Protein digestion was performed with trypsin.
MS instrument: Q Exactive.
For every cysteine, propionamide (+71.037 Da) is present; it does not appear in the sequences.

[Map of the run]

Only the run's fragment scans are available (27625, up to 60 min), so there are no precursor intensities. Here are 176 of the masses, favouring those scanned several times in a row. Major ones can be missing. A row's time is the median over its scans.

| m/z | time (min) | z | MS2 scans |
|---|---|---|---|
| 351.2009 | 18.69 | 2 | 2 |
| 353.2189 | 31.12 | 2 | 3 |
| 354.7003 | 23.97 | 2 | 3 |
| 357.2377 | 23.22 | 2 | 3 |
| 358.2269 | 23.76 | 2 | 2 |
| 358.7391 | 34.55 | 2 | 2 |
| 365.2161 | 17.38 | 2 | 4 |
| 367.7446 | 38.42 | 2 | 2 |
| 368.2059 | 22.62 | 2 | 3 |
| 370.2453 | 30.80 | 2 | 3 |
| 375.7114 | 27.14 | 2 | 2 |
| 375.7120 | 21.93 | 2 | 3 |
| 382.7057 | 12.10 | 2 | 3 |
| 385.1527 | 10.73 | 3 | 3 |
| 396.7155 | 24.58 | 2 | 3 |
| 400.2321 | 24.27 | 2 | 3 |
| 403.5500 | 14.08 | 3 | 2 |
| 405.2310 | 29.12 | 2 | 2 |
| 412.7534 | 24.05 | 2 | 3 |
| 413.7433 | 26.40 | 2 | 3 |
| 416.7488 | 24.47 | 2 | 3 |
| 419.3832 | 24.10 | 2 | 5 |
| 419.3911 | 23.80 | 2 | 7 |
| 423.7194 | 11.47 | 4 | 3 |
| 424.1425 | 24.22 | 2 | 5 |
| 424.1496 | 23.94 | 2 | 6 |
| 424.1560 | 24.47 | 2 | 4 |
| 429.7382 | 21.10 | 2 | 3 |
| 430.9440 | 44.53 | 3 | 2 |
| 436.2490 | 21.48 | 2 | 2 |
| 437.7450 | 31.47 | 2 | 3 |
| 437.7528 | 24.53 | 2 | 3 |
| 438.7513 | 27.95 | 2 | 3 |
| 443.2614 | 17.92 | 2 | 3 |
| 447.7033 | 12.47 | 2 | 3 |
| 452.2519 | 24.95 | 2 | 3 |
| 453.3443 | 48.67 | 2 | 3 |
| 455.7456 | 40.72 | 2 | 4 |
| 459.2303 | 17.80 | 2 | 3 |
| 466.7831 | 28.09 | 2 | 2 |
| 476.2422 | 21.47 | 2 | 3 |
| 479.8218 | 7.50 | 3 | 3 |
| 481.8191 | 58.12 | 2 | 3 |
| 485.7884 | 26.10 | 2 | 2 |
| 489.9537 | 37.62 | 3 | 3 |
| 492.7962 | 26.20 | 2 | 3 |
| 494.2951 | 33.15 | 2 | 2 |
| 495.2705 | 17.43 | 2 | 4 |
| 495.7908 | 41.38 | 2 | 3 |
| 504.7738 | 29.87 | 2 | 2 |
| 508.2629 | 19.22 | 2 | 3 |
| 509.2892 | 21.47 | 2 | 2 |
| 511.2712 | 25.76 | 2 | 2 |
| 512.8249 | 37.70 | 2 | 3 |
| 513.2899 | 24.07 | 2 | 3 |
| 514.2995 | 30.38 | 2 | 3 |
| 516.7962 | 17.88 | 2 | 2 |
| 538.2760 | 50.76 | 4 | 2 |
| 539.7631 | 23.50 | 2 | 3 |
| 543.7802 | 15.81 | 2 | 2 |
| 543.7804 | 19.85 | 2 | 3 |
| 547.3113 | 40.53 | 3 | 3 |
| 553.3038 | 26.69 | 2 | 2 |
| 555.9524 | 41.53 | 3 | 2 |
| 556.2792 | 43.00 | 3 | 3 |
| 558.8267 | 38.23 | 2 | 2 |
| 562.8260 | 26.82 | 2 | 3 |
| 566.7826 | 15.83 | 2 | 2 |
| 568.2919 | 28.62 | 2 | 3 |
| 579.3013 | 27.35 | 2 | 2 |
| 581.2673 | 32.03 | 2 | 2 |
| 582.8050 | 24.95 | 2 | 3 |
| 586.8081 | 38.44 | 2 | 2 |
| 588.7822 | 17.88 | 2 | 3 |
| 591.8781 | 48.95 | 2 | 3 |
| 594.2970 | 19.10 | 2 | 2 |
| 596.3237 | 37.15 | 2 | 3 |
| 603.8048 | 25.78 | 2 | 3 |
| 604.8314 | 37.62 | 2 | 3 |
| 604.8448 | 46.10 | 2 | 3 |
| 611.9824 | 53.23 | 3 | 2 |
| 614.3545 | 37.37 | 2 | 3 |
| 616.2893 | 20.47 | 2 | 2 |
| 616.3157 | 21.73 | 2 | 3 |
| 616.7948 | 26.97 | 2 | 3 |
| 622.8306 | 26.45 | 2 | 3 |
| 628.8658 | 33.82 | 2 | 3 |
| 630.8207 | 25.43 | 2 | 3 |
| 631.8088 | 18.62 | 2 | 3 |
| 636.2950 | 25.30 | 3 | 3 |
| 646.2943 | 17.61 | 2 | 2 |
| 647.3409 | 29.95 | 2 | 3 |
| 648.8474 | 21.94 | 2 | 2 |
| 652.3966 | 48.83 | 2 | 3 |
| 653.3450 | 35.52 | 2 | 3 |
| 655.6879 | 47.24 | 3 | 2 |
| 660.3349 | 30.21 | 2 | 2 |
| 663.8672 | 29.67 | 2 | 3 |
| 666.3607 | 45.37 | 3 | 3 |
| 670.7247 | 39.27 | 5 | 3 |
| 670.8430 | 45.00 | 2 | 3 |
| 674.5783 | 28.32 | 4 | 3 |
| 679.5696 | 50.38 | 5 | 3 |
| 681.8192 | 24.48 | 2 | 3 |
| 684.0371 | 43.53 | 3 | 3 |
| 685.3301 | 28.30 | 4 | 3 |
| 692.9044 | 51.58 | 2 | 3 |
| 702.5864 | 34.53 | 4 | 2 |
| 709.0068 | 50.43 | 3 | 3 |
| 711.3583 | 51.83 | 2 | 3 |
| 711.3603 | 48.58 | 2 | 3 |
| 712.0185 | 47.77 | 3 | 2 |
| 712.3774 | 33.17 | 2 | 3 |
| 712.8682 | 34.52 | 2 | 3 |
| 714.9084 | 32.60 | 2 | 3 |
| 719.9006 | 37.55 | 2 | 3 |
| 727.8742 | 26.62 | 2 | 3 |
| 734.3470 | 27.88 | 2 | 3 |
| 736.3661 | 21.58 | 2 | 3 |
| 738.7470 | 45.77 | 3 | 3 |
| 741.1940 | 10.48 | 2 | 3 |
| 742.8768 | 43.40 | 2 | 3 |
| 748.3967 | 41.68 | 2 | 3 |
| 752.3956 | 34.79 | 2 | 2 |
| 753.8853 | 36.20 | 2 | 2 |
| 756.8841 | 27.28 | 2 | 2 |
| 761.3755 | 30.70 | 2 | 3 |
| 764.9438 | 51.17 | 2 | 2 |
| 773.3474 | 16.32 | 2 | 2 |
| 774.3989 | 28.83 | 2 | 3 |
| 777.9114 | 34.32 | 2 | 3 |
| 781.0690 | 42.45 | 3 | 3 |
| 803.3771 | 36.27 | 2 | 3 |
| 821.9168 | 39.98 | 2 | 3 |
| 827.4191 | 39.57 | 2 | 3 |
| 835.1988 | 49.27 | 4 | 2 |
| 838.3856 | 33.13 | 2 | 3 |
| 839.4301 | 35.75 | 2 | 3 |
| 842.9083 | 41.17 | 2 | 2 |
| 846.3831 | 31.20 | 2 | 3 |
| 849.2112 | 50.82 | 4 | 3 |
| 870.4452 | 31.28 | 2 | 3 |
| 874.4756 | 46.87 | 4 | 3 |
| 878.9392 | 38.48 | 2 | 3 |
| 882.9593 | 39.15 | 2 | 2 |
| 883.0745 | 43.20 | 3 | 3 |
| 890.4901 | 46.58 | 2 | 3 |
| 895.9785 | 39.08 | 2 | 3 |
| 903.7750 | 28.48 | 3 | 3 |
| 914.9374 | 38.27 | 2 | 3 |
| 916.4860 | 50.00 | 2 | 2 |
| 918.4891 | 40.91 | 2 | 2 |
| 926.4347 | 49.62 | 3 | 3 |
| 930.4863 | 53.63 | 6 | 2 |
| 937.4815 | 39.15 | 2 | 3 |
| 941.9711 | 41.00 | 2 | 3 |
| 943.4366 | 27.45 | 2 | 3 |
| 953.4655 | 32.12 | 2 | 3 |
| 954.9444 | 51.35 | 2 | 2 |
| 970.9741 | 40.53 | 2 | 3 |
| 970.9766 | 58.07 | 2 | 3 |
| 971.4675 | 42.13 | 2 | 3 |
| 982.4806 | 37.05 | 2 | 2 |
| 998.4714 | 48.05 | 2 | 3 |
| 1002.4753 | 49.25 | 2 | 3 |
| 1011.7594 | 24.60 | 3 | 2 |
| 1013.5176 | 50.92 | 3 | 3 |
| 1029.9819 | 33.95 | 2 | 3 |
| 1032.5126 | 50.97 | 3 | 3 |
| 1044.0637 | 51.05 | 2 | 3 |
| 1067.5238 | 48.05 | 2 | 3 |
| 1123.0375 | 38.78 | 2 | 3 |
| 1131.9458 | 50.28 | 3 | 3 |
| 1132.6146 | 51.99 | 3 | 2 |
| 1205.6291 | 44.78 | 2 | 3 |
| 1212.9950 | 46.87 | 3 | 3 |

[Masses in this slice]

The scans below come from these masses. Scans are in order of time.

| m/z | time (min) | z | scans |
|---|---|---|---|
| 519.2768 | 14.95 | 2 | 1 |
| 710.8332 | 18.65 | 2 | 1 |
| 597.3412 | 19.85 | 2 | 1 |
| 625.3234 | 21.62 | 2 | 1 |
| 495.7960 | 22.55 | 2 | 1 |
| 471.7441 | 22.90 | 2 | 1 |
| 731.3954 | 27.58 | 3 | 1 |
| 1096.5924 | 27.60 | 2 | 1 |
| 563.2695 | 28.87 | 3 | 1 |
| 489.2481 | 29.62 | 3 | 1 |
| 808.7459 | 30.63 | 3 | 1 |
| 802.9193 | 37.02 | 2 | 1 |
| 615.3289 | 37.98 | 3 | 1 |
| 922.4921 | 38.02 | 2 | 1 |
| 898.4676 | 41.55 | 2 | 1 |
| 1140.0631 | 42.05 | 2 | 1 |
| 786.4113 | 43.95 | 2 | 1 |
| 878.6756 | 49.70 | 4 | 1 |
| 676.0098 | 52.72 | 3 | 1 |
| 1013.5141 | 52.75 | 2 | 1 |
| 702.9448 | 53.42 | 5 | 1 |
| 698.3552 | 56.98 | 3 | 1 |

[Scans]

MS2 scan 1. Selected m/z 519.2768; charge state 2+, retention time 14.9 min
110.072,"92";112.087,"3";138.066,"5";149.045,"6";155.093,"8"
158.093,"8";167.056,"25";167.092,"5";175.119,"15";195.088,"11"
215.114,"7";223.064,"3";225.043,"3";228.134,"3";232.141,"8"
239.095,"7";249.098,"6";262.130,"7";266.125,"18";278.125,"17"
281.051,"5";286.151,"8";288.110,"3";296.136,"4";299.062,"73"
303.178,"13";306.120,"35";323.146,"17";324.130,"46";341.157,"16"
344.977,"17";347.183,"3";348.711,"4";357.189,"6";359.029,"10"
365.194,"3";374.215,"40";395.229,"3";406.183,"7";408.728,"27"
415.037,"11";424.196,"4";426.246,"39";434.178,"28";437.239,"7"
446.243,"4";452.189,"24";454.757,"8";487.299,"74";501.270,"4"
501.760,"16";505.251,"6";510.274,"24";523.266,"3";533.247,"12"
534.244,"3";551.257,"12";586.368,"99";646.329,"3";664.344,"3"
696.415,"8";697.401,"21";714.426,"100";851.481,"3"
Proposed sequence: EGHQVIAAGR
Match confidence: secure, 99%
Runners-up: nothing close
Matched peaks: 714.43: y7, 586.37: y6, 110.07: imm H, 487.30: y5, 324.13: b3, 374.22: y4, 426.25: y8²⁺, 306.12: b3-H2O, 434.18: b4-H2O, 510.27: precursor-H2O²⁺, 452.19: b4, 697.40: y7-NH3, 266.13: internal-HQ, 323.15: internal-GHQ, 175.12: y1, 303.18: y3, 533.25: b5-H2O, 551.26: b5, 195.09: internal-GH, 158.09: y1-NH3, 286.15: y3-NH3, 454.76: y9²⁺, 232.14: y2, 215.11: y2-NH3, 357.19: y4-NH3, 167.09: internal-GH-CO, 296.14: a3, 424.20: a4, 446.24: y9-NH3²⁺, 365.19: internal-HQV, 112.09: imm R-NH3, 523.27: a5, 646.33: b6-H2O, 664.34: b6, 851.48: y8, 228.13: internal-QV

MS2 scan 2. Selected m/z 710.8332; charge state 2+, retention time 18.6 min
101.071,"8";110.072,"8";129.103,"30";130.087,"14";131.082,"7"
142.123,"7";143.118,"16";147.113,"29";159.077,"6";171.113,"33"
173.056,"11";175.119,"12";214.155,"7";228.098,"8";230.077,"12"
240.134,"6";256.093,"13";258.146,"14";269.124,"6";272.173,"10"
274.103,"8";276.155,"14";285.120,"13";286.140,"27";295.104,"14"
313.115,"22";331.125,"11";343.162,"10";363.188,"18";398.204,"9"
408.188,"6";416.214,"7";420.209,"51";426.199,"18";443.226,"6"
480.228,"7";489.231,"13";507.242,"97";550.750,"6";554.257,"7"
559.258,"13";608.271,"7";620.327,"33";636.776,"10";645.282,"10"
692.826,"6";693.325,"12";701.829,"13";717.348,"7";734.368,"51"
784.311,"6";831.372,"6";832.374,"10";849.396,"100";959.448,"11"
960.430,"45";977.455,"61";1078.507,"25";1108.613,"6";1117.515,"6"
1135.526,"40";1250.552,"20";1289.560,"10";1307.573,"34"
Proposed sequence: LGDGTQDNLSGSEK
Match confidence: secure, 99%
Runners-up: nothing close
Matched peaks: 849.40: y8, 507.24: y5, 977.46: y9, 734.37: y7, 420.21: y4, 960.43: y9-NH3, 1135.53: y11, 1307.57: y13, 171.11: b2, 620.33: y6, 129.10: y1-H2O, 147.11: y1, 286.14: b3, 1078.51: y10, 1250.55: y12, 426.20: b5-H2O, 363.19: y3, 143.12: a2, 258.15: a3, 130.09: y1-NH3, 276.16: y2, 559.26: y11-H2O²⁺, 489.23: y9²⁺, 701.83: precursor-H2O²⁺, 256.09: internal-DGT-H2O, 230.08: internal-DN, 173.06: internal-GD, 959.45: y9-H2O, 331.13: internal-GDGT, 1289.56: y13-H2O, 343.16: b4, 645.28: y13-H2O²⁺, 832.37: y8-NH3, 101.07: imm Q, 274.10: internal-DGT, 554.26: b6-H2O, 131.08: internal-GT-CO, 480.23: y9-H2O²⁺, 717.35: y7-NH3, 1117.52: y11-H2O, 159.08: internal-GT, 784.31: b8-NH3

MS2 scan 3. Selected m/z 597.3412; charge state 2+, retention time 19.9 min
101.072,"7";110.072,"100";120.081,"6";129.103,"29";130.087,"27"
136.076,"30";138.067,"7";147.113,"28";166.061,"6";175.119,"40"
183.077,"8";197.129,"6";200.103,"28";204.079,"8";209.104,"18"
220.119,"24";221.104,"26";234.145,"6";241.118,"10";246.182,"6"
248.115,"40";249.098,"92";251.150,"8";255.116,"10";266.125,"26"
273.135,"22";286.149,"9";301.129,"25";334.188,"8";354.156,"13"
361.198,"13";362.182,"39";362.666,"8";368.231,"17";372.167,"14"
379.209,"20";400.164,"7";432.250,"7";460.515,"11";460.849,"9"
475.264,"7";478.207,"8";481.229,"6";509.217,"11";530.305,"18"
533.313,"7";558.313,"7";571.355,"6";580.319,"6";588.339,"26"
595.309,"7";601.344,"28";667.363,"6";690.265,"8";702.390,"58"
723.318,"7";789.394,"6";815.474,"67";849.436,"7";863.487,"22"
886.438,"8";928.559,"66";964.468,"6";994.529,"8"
Proposed sequence: QHLLTAGAVQR
Match confidence: secure, 98%
Runners-up: nothing close
Matched peaks: 110.07: imm H, 249.10: b2-NH3, 815.47: y8, 928.56: y9, 702.39: y7, 175.12: y1, 248.12: b2-H2O, 362.18: b3-NH3, 200.10: internal-AGA, 601.34: y6, 588.34: precursor-H2O²⁺, 266.13: b2, 379.21: b3, 530.31: y5, 286.15: y2-NH3, 251.15: internal-HL, 475.26: b4-NH3, 101.07: a1, 533.31: y10²⁺

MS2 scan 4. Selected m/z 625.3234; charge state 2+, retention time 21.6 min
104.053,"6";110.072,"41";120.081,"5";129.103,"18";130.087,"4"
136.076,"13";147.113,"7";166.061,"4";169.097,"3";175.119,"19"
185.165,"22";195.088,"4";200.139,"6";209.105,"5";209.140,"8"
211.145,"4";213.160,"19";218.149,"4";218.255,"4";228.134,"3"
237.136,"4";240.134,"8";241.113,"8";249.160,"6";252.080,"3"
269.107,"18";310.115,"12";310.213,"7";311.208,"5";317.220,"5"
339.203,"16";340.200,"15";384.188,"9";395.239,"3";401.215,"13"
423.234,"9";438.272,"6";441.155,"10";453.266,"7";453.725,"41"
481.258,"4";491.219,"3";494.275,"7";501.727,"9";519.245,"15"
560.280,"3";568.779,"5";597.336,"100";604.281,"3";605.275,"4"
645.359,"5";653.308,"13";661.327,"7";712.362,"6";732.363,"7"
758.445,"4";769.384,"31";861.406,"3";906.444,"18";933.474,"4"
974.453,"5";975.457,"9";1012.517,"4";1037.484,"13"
Proposed sequence: LVMHGDPVPER
Match confidence: secure, 99%
Runners-up: nothing close
Matched peaks: 597.34: y5, 453.73: y8²⁺, 110.07: imm H, 769.38: y7, 185.17: a2, 175.12: y1, 213.16: b2, 906.44: y8, 269.11: internal-MH, 519.25: y9²⁺, 1037.48: y9, 401.22: y3, 653.31: b6, 310.12: internal-HGD, 441.16: internal-MHGD, 384.19: y3-NH3, 241.11: internal-MH-CO, 453.27: a4, 104.05: imm M, 712.36: y6, 568.78: y10²⁺, 481.26: b4, 195.09: internal-HG
Another precursor seems to contribute: LYNEAGISNDR, charge 2, m/z 626.30; its peaks: 491.22: y4, 661.33: y6, 732.36: y7, 861.41: y8, 975.46: y9

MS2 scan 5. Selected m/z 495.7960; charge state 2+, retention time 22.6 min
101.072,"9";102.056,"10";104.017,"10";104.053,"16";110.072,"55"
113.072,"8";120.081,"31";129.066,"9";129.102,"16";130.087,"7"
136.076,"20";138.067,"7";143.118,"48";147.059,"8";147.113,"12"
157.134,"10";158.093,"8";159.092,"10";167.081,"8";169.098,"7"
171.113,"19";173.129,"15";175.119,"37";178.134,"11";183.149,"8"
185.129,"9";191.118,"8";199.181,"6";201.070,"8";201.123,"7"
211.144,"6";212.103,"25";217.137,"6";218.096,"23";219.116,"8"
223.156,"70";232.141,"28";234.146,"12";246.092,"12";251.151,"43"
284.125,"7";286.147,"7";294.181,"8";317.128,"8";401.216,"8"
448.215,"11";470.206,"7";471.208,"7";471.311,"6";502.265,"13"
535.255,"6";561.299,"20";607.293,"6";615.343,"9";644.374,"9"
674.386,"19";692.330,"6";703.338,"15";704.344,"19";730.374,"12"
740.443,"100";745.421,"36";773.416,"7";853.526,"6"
Proposed sequence: HLPIGGQLR
Match confidence: probable, 90%
Runners-up: nothing close
Matched peaks: 740.44: y7, 223.16: a2, 110.07: imm H, 251.15: b2, 175.12: y1, 101.07: imm Q, 158.09: y1-NH3, 853.53: y8

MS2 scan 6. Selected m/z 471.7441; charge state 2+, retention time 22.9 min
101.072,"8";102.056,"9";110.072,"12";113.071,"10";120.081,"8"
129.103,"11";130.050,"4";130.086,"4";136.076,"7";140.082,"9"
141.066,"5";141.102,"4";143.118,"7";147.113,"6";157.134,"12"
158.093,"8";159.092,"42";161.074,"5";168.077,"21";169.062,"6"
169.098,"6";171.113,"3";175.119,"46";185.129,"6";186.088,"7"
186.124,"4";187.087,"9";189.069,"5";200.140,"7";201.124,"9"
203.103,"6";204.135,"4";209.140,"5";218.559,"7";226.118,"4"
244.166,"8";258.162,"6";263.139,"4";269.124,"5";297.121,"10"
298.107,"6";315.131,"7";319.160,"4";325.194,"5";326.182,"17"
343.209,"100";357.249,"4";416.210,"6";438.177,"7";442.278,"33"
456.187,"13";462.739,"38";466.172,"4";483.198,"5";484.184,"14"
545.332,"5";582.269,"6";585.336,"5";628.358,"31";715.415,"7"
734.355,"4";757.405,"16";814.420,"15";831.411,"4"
Proposed sequence: QGEWVPAR
Match confidence: secure, 99%
Runners-up: nothing close
Matched peaks: 343.21: y3, 175.12: y1, 159.09: imm W, 462.74: precursor-H2O²⁺, 442.28: y4, 628.36: y5, 168.08: b2-H2O, 326.18: y3-NH3, 757.41: y6, 814.42: y7, 484.18: b4-NH3, 297.12: b3-H2O, 102.06: imm E, 158.09: a2, 101.07: a1, 186.09: b2, 315.13: b3, 169.06: b2-NH3, 169.10: internal-PA, 298.11: b3-NH3, 582.27: b5-H2O, 483.20: b4-H2O, 141.10: internal-PA-CO

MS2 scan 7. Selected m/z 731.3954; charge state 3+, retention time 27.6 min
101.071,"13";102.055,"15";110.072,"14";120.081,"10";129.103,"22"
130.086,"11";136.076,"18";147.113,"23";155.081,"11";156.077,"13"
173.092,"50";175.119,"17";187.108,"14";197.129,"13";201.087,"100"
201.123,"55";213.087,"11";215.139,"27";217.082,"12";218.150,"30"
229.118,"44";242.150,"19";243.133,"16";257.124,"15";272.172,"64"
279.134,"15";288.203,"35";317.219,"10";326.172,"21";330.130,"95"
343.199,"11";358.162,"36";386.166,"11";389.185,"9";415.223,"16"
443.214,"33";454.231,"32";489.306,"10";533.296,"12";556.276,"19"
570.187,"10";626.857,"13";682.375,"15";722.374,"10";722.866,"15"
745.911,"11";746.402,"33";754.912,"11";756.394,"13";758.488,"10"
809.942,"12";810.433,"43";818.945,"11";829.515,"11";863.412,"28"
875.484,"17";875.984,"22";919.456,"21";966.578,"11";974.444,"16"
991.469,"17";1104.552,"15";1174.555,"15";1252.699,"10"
Proposed sequence: AEEIIQQQTGGAHAAVVTAVAK
Match confidence: secure, 99%
Runners-up: nothing close
Matched peaks: 201.09: b2, 330.13: b3, 201.12: y2-NH3, 173.09: a2, 810.43: y17-NH3²⁺, 746.40: y16-NH3²⁺, 443.21: b4, 218.15: y2, 215.14: internal-EI-CO, 147.11: y1, 875.98: y18²⁺ 13C, 129.10: y1-H2O, 242.15: internal-IQ, 875.48: y18²⁺, 415.22: a4, 243.13: internal-EI, 102.06: imm E, 682.38: y15-NH3²⁺, 257.12: internal-QQ, 110.07: imm H, 101.07: imm Q, 626.86: y14²⁺, 809.94: y17-H2O²⁺, 818.95: y17²⁺, 754.91: y16²⁺, 343.20: internal-TAVA, 130.09: y1-NH3, 745.91: y16-H2O²⁺, 829.52: y9, 966.58: y10, 489.31: y5, 1252.70: y14, 317.22: y3

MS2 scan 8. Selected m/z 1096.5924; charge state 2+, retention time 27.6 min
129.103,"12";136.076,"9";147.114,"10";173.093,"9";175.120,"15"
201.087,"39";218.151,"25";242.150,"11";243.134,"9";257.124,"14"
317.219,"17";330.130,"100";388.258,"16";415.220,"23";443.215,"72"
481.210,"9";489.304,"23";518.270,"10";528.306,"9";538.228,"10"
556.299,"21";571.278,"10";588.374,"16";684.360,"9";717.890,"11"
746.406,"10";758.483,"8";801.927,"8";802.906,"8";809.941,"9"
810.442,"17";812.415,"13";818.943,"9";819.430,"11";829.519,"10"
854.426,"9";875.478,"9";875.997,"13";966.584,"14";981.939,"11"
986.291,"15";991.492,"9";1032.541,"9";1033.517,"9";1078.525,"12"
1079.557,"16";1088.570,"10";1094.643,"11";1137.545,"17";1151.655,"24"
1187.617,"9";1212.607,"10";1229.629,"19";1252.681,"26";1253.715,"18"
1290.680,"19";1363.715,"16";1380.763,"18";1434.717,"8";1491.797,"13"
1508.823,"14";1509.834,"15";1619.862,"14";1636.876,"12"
The same neutral mass as scan 7, at another charge and at about the same time. Shared peaks include that scan's y1, y2, y3, y5, y9, y10, y17²⁺ and y18²⁺.
Proposed sequence: AEEIIQQQTGGAHAAVVTAVAK
Match confidence: secure, 99%
Runners-up: nothing close
Matched peaks: 330.13: b3, 443.22: b4, 201.09: b2, 218.15: y2, 1151.66: y13, 489.30: y5, 415.22: a4, 556.30: b5, 1380.76: y15, 317.22: y3, 810.44: y17-NH3²⁺, 1137.55: b11-H2O, 588.37: y6, 388.26: y4, 1509.83: y16 13C, 966.58: y10, 257.12: internal-QQ, 1619.86: y17-NH3, 1508.82: y16, 1491.80: y16-NH3, 812.42: b7, 129.10: y1-H2O, 1636.88: y17, 242.15: internal-IQ, 1094.64: y12, 147.11: y1, 829.52: y9, 746.41: y16-NH3²⁺, 809.94: y17-H2O²⁺, 243.13: internal-EI, 528.31: a5, 173.09: a2, 875.48: y18²⁺, 818.94: y17²⁺, 684.36: b6, 802.91: b16²⁺, 1434.72: b14, 758.48: y8

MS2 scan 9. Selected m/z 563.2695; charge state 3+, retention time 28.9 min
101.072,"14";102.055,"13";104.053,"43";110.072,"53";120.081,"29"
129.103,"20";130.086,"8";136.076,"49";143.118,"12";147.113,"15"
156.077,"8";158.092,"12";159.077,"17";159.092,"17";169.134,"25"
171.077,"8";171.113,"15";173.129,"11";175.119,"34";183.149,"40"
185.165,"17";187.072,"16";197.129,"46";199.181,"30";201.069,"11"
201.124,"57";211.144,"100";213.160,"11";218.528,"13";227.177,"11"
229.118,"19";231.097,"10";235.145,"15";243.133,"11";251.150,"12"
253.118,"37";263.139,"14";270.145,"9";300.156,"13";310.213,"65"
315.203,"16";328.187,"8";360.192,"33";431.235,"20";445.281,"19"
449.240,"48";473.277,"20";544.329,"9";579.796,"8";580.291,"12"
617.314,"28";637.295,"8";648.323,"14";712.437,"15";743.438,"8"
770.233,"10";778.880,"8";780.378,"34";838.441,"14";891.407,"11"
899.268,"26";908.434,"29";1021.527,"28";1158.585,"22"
Proposed sequence: MNFHHLQYWQQR
Match confidence: secure, 99%
Runners-up: nothing close
Matched peaks: 110.07: imm H, 136.08: imm Y, 104.05: imm M, 175.12: y1, 780.38: y5, 120.08: imm F, 908.43: b7, 617.31: y4, 1021.53: y7, 1158.59: y8, 431.24: y3, 159.09: imm W, 101.07: imm Q, 648.32: y9²⁺, 158.09: y1-NH3, 891.41: b7-NH3, 579.80: y8²⁺, 778.88: y11²⁺

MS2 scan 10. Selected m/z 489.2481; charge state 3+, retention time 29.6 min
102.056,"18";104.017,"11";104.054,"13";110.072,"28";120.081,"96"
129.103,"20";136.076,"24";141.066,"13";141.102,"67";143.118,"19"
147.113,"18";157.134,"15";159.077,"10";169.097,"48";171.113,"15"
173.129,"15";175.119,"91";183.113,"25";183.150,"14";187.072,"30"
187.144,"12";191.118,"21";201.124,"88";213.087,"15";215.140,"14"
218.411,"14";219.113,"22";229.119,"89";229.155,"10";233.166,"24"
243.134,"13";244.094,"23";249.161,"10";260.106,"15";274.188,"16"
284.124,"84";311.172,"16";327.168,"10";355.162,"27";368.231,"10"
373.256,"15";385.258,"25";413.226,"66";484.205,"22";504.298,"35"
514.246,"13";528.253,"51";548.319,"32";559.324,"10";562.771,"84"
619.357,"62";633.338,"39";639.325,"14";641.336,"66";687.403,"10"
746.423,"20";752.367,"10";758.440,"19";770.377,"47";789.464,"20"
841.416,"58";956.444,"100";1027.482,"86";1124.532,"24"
Proposed sequence: IDIPADAELDTHR
Match confidence: secure, 99%
Runners-up: nothing close
Matched peaks: 956.44: y8, 175.12: y1, 229.12: b2, 201.12: a2, 1027.48: y9, 284.12: internal-PAD, 562.77: y10²⁺, 141.10: internal-PA-CO, 641.34: y5, 413.23: y3, 841.42: y7, 528.25: y4, 169.10: internal-PA, 770.38: y6, 187.07: internal-AD, 110.07: imm H, 355.16: internal-PADA, 1124.53: y10, 484.21: internal-PADAE, 102.06: imm E, 215.14: internal-EL-CO, 514.25: y9²⁺, 243.13: internal-EL, 159.08: internal-AD-CO, 752.37: y6-H2O

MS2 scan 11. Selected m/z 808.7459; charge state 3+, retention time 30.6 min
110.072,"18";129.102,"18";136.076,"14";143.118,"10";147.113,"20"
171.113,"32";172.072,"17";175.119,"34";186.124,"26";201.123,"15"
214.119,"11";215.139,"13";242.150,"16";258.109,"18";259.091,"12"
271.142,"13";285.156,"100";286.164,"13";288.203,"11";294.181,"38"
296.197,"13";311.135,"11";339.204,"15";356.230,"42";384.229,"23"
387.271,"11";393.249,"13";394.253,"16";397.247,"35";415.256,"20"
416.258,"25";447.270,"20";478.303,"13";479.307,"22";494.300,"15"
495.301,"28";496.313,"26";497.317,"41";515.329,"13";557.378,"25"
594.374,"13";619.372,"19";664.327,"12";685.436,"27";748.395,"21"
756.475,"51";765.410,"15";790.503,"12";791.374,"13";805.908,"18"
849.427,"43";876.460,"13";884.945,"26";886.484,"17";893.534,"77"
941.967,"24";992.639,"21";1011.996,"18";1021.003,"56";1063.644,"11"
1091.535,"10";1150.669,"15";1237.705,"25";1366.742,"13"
Proposed sequence: IGNVGTNASDEESSAVHAQGLVIR
Match confidence: secure, 99%
Runners-up: nothing close
Matched peaks: 285.16: b3, 893.53: y8, 1021.00: y20²⁺, 756.48: y7, 849.43: y16²⁺, 356.23: a4, 175.12: y1, 171.11: b2, 685.44: y6, 884.95: y17²⁺, 186.12: internal-NV-CO, 1237.71: y12, 557.38: y5, 941.97: y18²⁺, 384.23: b4, 748.40: y14²⁺, 447.27: y8²⁺, 1012.00: y20-H2O²⁺, 110.07: imm H, 805.91: y15²⁺, 172.07: internal-GN, 1150.67: y11, 271.14: internal-GNV, 1366.74: y13, 259.09: internal-EE, 288.20: y2, 1063.64: y10, 214.12: internal-NV, 387.27: y3, 143.12: a2

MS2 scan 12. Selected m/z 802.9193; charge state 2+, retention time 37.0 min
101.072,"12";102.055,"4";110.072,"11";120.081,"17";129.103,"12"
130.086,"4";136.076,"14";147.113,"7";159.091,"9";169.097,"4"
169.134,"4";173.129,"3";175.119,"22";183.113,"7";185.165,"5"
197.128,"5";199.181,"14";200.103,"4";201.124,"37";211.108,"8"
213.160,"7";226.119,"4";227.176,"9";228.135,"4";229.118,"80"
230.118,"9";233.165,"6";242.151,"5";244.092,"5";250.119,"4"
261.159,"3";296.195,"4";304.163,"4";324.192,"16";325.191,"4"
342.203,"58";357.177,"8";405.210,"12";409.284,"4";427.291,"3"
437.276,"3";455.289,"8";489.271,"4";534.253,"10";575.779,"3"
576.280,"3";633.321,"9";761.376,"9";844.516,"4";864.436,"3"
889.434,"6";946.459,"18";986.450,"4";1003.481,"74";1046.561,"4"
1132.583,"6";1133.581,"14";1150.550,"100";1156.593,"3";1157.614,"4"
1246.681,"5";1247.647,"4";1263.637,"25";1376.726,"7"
Proposed sequence: EVLIFGGQQVETER
Match confidence: secure, 99%
Runners-up: nothing close
Matched peaks: 1150.55: y10, 229.12: b2, 1003.48: y9, 342.20: b3, 201.12: a2, 1263.64: y11, 175.12: y1, 946.46: y8, 120.08: imm F, 324.19: b3-H2O, 199.18: internal-LI-CO, 101.07: imm Q, 405.21: y3, 534.25: y4, 227.18: internal-LI, 761.38: y6, 633.32: y5, 357.18: internal-QVE, 211.11: b2-H2O, 455.29: b4, 1376.73: y12, 213.16: internal-VL, 233.17: internal-IF-CO, 889.43: y7, 185.17: internal-VL-CO, 986.45: y9-NH3, 228.14: internal-QV, 304.16: y2, 102.06: a1, 427.29: a4, 576.28: y10²⁺ 13C, 575.78: y10²⁺, 261.16: internal-IF, 437.28: b4-H2O

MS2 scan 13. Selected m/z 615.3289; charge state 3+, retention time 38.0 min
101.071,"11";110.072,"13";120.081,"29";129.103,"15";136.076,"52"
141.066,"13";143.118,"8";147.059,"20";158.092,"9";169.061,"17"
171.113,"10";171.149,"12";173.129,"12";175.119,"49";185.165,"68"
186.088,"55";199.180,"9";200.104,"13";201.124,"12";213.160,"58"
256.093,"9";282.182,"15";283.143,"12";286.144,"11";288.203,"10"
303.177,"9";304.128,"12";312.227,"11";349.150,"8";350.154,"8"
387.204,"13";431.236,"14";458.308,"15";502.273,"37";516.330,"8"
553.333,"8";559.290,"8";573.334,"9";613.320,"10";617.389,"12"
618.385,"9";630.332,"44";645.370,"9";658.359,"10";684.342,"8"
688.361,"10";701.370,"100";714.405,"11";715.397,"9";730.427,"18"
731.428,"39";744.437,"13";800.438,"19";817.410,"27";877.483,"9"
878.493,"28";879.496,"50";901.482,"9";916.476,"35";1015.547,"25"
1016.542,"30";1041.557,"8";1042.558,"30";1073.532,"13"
Proposed sequence: VLCVTALGDTVAQAQQR
Match confidence: probable, 95%
Runners-up: nothing close
Matched peaks: 701.37: y6, 185.17: a2, 213.16: b2, 175.12: y1, 630.33: y5, 502.27: y4, 800.44: y7, 431.24: y3, 387.20: b3, 1073.53: y10, 101.07: imm Q, 658.36: b6, 158.09: y1-NH3, 901.48: y8, 303.18: y2, 684.34: y6-NH3

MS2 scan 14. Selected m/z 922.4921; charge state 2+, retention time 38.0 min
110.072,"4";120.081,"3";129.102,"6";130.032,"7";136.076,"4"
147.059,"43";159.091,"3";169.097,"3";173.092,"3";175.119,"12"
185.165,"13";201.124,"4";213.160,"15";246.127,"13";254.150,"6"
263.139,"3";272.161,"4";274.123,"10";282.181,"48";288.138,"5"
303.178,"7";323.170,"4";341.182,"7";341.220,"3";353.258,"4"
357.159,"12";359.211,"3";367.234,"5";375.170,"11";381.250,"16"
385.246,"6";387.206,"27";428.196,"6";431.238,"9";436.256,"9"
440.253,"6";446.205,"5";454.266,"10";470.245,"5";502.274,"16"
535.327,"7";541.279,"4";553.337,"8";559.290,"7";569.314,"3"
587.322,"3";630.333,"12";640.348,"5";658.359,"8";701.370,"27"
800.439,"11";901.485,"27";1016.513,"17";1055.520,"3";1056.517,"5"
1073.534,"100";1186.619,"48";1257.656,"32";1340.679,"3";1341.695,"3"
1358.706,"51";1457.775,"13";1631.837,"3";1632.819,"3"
Same neutral mass as scan 13, in a different charge state and at about the same time. The peaks in common include scan 13's y2, y3, y4, y5, y6, y7, y8 and y10.
Proposed sequence: VLCVTALGDTVAQAQQR
Match confidence: secure, 99%
Runners-up: nothing close
Matched peaks: 1073.53: y10, 1358.71: y13, 1186.62: y11, 1257.66: y12, 387.21: b3, 901.49: y8, 701.37: y6, 1016.51: y9, 502.27: y4, 213.16: b2, 1457.78: y14, 246.13: internal-CV-CO, 185.17: a2, 357.16: internal-CVT-H2O, 630.33: y5, 175.12: y1, 800.44: y7, 375.17: internal-CVT, 274.12: internal-CV, 431.24: y3, 658.36: b6, 303.18: y2, 385.25: internal-VTAL, 254.15: internal-VTA-H2O, 288.14: internal-LC, 1056.52: y10-NH3, 446.21: internal-CVTA, 640.35: b6-H2O, 201.12: internal-VT, 272.16: internal-VTA, 1055.52: y10-H2O, 359.21: a3, 173.09: internal-TA, 587.32: b5, 569.31: b5-H2O

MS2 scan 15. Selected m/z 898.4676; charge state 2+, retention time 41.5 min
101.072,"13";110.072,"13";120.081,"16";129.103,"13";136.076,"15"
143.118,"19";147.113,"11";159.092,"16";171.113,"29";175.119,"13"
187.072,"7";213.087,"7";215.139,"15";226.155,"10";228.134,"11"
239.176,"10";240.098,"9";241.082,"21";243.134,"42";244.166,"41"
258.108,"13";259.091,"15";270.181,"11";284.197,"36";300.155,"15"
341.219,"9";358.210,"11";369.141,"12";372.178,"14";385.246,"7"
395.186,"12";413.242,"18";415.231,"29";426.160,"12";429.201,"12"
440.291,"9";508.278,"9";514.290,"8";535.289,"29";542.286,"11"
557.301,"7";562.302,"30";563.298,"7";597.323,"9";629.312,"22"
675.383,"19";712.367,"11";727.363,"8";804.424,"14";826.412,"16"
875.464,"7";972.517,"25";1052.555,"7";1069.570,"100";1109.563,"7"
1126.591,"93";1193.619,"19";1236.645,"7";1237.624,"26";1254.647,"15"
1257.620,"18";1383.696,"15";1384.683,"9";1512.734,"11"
Proposed sequence: GLIEEQGPPAELFGNPK
Match confidence: secure, 99%
Runners-up: nothing close
Matched peaks: 1069.57: y10, 1126.59: y11, 243.13: internal-IE, 244.17: y2, 284.20: b3, 562.30: y5, 415.23: y4, 535.29: y10²⁺, 171.11: b2, 1237.62: y12-NH3, 972.52: y9, 241.08: internal-EE-H2O, 675.38: y6, 143.12: a2, 413.24: b4, 120.08: imm F, 1254.65: y12, 259.09: internal-EE, 215.14: internal-IE-CO, 1383.70: y13, 804.42: y7, 372.18: internal-IEE, 129.10: y1-H2O, 258.11: internal-EQ, 101.07: imm Q, 147.11: y1, 358.21: y3, 542.29: b5, 1512.73: y14, 226.16: y2-H2O, 508.28: internal-PPAEL, 240.10: internal-EQ-H2O, 727.36: b7, 514.29: a5, 875.46: y8, 385.25: a4, 1236.65: y12-H2O, 1109.56: y11-NH3

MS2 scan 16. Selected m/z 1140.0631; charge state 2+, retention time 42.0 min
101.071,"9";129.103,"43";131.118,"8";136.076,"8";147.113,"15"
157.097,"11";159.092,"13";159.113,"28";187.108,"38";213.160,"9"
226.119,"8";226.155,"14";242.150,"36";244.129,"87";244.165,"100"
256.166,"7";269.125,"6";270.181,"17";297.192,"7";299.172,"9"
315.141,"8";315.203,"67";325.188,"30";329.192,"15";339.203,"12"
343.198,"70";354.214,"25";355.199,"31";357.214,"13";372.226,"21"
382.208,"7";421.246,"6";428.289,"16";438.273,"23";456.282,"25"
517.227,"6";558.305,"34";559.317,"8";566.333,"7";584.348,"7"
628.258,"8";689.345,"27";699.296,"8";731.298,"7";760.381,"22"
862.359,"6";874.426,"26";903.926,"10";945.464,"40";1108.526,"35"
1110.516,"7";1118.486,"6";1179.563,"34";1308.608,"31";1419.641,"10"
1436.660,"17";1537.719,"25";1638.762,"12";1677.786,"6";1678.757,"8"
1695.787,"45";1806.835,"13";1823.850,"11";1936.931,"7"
Proposed sequence: SVGVLQGTTQEAYANAMWQPK
Match confidence: secure, 99%
Runners-up: nothing close
Matched peaks: 244.17: y2, 244.13: b3, 343.20: b4, 315.20: a4, 1695.79: y15, 129.10: y1-H2O, 945.46: y8, 187.11: b2, 242.15: internal-LQ, 1108.53: y9, 558.31: y4, 1179.56: y10, 1308.61: y11, 355.20: y3-NH3, 325.19: b4-H2O, 159.11: a2, 689.35: y5, 874.43: y7, 456.28: b5, 354.21: y3-H2O, 1537.72: y13, 438.27: b5-H2O, 760.38: y6, 372.23: y3, 1436.66: y12, 270.18: internal-GVL, 428.29: a5, 147.11: y1, 226.16: y2-H2O, 159.09: imm W, 1638.76: y14, 157.10: internal-VG, 1823.85: y16, 1419.64: y12-NH3, 213.16: internal-VL, 299.17: internal-LQG, 101.07: imm Q, 136.08: imm Y, 1678.76: y15-NH3, 226.12: b3-H2O, 256.17: internal-VGV, 566.33: b6-H2O, 1936.93: y17, 1677.79: y15-H2O, 517.23: internal-AMWQ

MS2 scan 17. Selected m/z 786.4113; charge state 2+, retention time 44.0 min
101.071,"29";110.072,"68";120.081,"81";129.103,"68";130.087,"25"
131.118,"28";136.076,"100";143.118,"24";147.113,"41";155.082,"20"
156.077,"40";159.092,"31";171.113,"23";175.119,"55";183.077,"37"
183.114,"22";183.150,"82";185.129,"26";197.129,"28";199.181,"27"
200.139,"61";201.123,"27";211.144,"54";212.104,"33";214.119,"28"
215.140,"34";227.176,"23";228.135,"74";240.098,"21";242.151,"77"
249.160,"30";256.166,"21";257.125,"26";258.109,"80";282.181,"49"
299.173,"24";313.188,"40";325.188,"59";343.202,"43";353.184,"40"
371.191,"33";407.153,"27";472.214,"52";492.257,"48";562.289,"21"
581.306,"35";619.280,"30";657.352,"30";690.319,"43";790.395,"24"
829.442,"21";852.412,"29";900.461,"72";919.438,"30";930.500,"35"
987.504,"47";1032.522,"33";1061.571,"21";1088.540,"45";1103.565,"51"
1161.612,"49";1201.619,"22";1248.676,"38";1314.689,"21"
Proposed sequence: EAGLLTSPIAFTNTH
Match confidence: secure, 99%
Runners-up: nothing close
Matched peaks: 120.08: imm F, 258.11: b3, 242.15: internal-AGL, 900.46: y8, 110.07: imm H, 472.21: y4, 282.18: internal-PIA, 987.50: y9, 1088.54: y10, 690.32: y6, 156.08: y1, 353.18: b4-H2O, 183.08: b2-H2O, 371.19: b4, 619.28: y5, 257.13: y2, 1201.62: y11, 240.10: b3-H2O, 1314.69: y12

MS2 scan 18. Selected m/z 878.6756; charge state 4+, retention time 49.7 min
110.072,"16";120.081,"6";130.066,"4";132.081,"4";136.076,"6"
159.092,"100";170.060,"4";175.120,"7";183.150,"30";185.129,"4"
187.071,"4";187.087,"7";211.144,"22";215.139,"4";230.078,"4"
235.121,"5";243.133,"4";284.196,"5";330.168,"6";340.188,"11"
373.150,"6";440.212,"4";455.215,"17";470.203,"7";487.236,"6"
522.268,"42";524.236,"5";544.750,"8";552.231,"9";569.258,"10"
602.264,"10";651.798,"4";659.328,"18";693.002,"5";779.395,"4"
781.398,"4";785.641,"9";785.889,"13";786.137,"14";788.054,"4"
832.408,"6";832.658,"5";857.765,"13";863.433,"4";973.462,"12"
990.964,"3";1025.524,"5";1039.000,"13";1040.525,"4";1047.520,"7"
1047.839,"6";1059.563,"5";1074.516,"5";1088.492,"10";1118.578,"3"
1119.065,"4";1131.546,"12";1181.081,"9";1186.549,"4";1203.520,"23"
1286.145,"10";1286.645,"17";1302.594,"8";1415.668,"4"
Proposed sequence: GEWPLEDNPLVNAPHVQAELVN[Deamidated]DWQHPYSR
Match confidence: secure, 99%
Runners-up: nothing close
Matched peaks: 159.09: imm W, 522.27: y4, 183.15: internal-PL-CO, 1203.52: y9, 211.14: internal-PL, 659.33: y5, 1286.65: y22²⁺ 13C, 455.22: internal-PLED, 110.07: imm H, 786.14: y27⁴⁺ 13C2, 1039.00: y17²⁺, 785.89: y27⁴⁺ 13C, 857.77: y22³⁺, 1131.55: y19²⁺, 973.46: y7, 340.19: internal-PLE, 602.26: y9²⁺, 569.26: internal-PLEDN, 1286.15: y22²⁺, 1088.49: y8, 785.64: y27⁴⁺, 1181.08: y20²⁺, 1302.59: y10, 544.75: y8²⁺, 175.12: y1, 470.20: b4, 330.17: y5²⁺, 487.24: y7²⁺, 373.15: b3, 136.08: imm Y, 1074.52: y18²⁺, 693.00: y17³⁺, 235.12: internal-PH, 440.21: internal-DNPL, 187.07: b2, 651.80: y10²⁺, 1415.67: y11, 215.14: internal-LE-CO, 230.08: internal-DN, 243.13: internal-LE

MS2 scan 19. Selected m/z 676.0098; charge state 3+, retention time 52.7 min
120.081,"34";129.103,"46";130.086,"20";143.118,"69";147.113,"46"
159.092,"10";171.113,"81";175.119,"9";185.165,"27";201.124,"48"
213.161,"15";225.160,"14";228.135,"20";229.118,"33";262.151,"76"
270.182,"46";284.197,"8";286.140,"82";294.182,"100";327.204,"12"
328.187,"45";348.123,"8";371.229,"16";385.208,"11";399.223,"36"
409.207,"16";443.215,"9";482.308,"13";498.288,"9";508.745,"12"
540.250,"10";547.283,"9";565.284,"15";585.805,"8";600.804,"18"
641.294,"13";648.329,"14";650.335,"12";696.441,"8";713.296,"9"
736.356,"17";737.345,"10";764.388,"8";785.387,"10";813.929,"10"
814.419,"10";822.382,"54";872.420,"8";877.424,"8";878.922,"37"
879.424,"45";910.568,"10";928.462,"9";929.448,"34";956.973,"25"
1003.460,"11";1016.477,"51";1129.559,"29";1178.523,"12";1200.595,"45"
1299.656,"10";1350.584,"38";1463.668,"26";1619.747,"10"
Proposed sequence: LGVLGDWDRPYLTMDFK
Match confidence: secure, 99%
Runners-up: nothing close
Matched peaks: 294.18: y2, 171.11: b2, 143.12: a2, 822.38: y13²⁺, 147.11: y1, 129.10: y1-H2O, 270.18: b3, 879.42: y14²⁺ 13C, 878.92: y14²⁺, 120.08: imm F, 956.97: y16²⁺, 130.09: y1-NH3, 736.36: y11²⁺, 409.21: y3, 641.29: y5, 327.20: internal-GVLG, 385.21: internal-VLGD, 159.09: imm W, 540.25: y4, 928.46: y15²⁺, 348.12: internal-TMD, 585.81: y9²⁺
Another precursor seems to contribute: GLDIVDLVALSGSHTIGDSR, charge 3, m/z 675.69; its peaks: 175.12: y1, 262.15: y2, 286.14: b3, 399.22: b4, 547.28: y5, 648.33: y6, 785.39: y7, 872.42: y8, 929.45: y9, 1016.48: y10, 1129.56: y11, 1200.60: y12

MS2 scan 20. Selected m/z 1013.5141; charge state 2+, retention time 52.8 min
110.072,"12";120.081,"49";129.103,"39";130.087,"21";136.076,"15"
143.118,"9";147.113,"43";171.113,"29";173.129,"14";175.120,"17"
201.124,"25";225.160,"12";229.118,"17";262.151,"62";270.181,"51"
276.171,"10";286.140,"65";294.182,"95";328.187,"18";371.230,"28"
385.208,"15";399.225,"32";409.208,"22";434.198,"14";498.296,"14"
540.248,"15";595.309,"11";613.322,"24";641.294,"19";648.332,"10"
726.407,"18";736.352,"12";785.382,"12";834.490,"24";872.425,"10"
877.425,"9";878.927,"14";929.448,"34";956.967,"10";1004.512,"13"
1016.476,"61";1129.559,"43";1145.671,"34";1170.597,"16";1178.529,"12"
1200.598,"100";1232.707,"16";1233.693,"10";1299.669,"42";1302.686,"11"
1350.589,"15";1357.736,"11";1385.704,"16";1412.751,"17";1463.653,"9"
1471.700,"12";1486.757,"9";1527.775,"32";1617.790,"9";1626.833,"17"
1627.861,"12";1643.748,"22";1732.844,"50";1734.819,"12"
Same neutral mass as scan 19, in a different charge state and at about the same time. Shared peaks include that scan's y1, y2, y3, y4, y5, y11²⁺, y14²⁺ and y16²⁺.
Proposed sequence: LGVLGDWDRPYLTMDFK
Match confidence: secure, 99%
Runners-up: nothing close
Matched peaks: 294.18: y2, 286.14: internal-LGD, 270.18: b3, 1732.84: b15, 120.08: imm F, 147.11: y1, 129.10: y1-H2O, 171.11: b2, 409.21: y3, 1643.75: y13, 130.09: y1-NH3, 641.29: y5, 1170.60: y9, 1385.70: b12, 540.25: y4, 136.08: imm Y, 385.21: internal-VLGD, 878.93: y14²⁺, 1004.51: precursor-H2O²⁺, 1471.70: y11, 736.35: y11²⁺, 956.97: y16²⁺, 276.17: y2-H2O, 1486.76: b13, 143.12: a2, 1617.79: b14

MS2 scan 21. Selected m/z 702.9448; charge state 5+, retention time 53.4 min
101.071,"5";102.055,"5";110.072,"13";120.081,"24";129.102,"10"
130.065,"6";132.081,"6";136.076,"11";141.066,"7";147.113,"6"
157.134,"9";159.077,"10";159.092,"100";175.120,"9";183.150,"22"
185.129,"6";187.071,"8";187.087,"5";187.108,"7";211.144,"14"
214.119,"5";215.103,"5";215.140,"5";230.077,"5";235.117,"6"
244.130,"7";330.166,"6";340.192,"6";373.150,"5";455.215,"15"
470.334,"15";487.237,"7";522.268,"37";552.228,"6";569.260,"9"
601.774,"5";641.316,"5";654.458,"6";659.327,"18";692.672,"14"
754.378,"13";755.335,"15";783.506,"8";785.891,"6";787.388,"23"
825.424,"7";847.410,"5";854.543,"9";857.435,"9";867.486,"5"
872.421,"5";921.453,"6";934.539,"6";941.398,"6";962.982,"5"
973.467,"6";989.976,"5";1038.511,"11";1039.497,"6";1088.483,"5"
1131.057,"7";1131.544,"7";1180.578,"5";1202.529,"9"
Relative to scan 18, the neutral mass is about 0.99 Da lighter. Shared peaks include scan 18's b3, y1, y4, y5, y5²⁺, y7, y7²⁺ and y8. Moved by the same mass, divided by the ion's charge: scan 18's y9 to 1202.53, y9²⁺ to 601.77, y17²⁺ to 1038.51, y17³⁺ to 692.67, y19²⁺ to 1131.06.
Proposed sequence: GEWPLEDNPLVNAPHVQAELVNDWQHPYSR
Match confidence: secure, 99%
Runners-up: nothing close
Matched peaks: 159.09: imm W, 522.27: y4, 787.39: y6, 183.15: internal-PL-CO, 659.33: y5, 455.22: internal-PLED, 211.14: internal-PL, 692.67: y17³⁺, 110.07: imm H, 754.38: y19³⁺, 136.08: imm Y, 1038.51: y17²⁺, 159.08: a2, 1202.53: y9, 857.44: y22³⁺, 569.26: internal-PLEDN, 175.12: y1, 187.07: b2, 487.24: y7²⁺, 1131.06: y19²⁺, 921.45: y15²⁺, 941.40: b8, 973.47: y7, 330.17: y5²⁺, 373.15: b3, 641.32: y5-H2O, 989.98: y16²⁺, 102.06: imm E, 1180.58: y20²⁺, 101.07: imm Q, 230.08: internal-DN, 214.12: internal-VN, 601.77: y9²⁺, 1088.48: y8

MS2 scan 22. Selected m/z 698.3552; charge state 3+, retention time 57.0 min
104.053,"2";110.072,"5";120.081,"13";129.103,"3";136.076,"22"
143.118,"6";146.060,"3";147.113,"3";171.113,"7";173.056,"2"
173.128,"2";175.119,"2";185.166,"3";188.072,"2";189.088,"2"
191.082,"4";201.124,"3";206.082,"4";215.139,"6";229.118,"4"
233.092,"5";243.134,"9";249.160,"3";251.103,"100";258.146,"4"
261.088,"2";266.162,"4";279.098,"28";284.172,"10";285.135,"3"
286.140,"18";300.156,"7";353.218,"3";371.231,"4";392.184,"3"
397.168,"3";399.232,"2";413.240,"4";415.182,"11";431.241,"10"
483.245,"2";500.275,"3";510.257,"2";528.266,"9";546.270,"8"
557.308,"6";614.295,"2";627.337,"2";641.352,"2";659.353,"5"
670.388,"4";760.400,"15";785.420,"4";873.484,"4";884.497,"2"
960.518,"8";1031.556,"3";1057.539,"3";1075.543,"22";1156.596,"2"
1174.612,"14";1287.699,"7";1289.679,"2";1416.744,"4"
Proposed sequence: DYLDGLELVDSITLDFHK
Match confidence: favoured, 75%
Runners-up: DYLDGIELVDSITLDFHK - outside chance, 20%
These differ only by I and L, which have the same mass.
Matched peaks for the leading candidate: 251.10: a2, 279.10: b2, 1075.54: y9, 136.08: imm Y, 286.14: internal-LDG, 760.40: y6, 1174.61: y10, 120.08: imm F, 415.18: internal-DGLE, 284.17: y2, 431.24: y3, 243.13: internal-LE, 960.52: y8, 546.27: y4, 300.16: internal-GLE, 1287.70: y11, 171.11: internal-GL, 143.12: internal-GL-CO, 215.14: internal-IT, 659.35: y5, 110.07: imm H, 266.16: y2-H2O, 873.48: y7, 229.12: internal-LD, 413.24: internal-GLEL, 785.42: y14-NH3²⁺, 1416.74: y12, 285.14: internal-FH, 201.12: internal-SI, 129.10: y1-H2O, 147.11: y1, 1057.54: y9-H2O, 392.18: b3, 261.09: b2-H2O, 173.13: internal-SI-CO, 173.06: internal-DG, 1156.60: y10-H2O

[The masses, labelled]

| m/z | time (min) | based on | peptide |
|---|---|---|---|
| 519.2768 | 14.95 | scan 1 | EGHQVIAAGR |
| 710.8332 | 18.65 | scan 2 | LGDGTQDNLSGSEK |
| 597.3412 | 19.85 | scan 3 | QHLLTAGAVQR |
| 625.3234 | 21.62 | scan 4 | LVMHGDPVPER |
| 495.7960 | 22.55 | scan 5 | HLPIGGQLR |
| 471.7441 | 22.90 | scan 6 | QGEWVPAR |
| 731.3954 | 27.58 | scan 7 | AEEIIQQQTGGAHAAVVTAVAK |
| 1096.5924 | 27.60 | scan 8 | AEEIIQQQTGGAHAAVVTAVAK |
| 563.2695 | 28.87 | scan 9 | MNFHHLQYWQQR |
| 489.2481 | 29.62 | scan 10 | IDIPADAELDTHR |
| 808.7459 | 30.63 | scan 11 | IGNVGTNASDEESSAVHAQGLVIR |
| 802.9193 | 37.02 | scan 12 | EVLIFGGQQVETER |
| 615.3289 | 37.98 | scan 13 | VLCVTALGDTVAQAQQR |
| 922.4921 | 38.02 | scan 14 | VLCVTALGDTVAQAQQR |
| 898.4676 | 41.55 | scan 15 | GLIEEQGPPAELFGNPK |
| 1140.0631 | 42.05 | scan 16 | SVGVLQGTTQEAYANAMWQPK |
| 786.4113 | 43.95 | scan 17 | EAGLLTSPIAFTNTH |
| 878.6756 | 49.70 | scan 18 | GEWPLEDNPLVNAPHVQAELVN[Deamidated]DWQHPYSR |
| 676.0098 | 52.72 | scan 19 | LGVLGDWDRPYLTMDFK |
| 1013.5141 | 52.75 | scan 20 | LGVLGDWDRPYLTMDFK |
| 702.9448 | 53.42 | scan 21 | GEWPLEDNPLVNAPHVQAELVNDWQHPYSR |
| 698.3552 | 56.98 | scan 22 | DYLDGLELVDSITLDFHK (I or L uncertain) |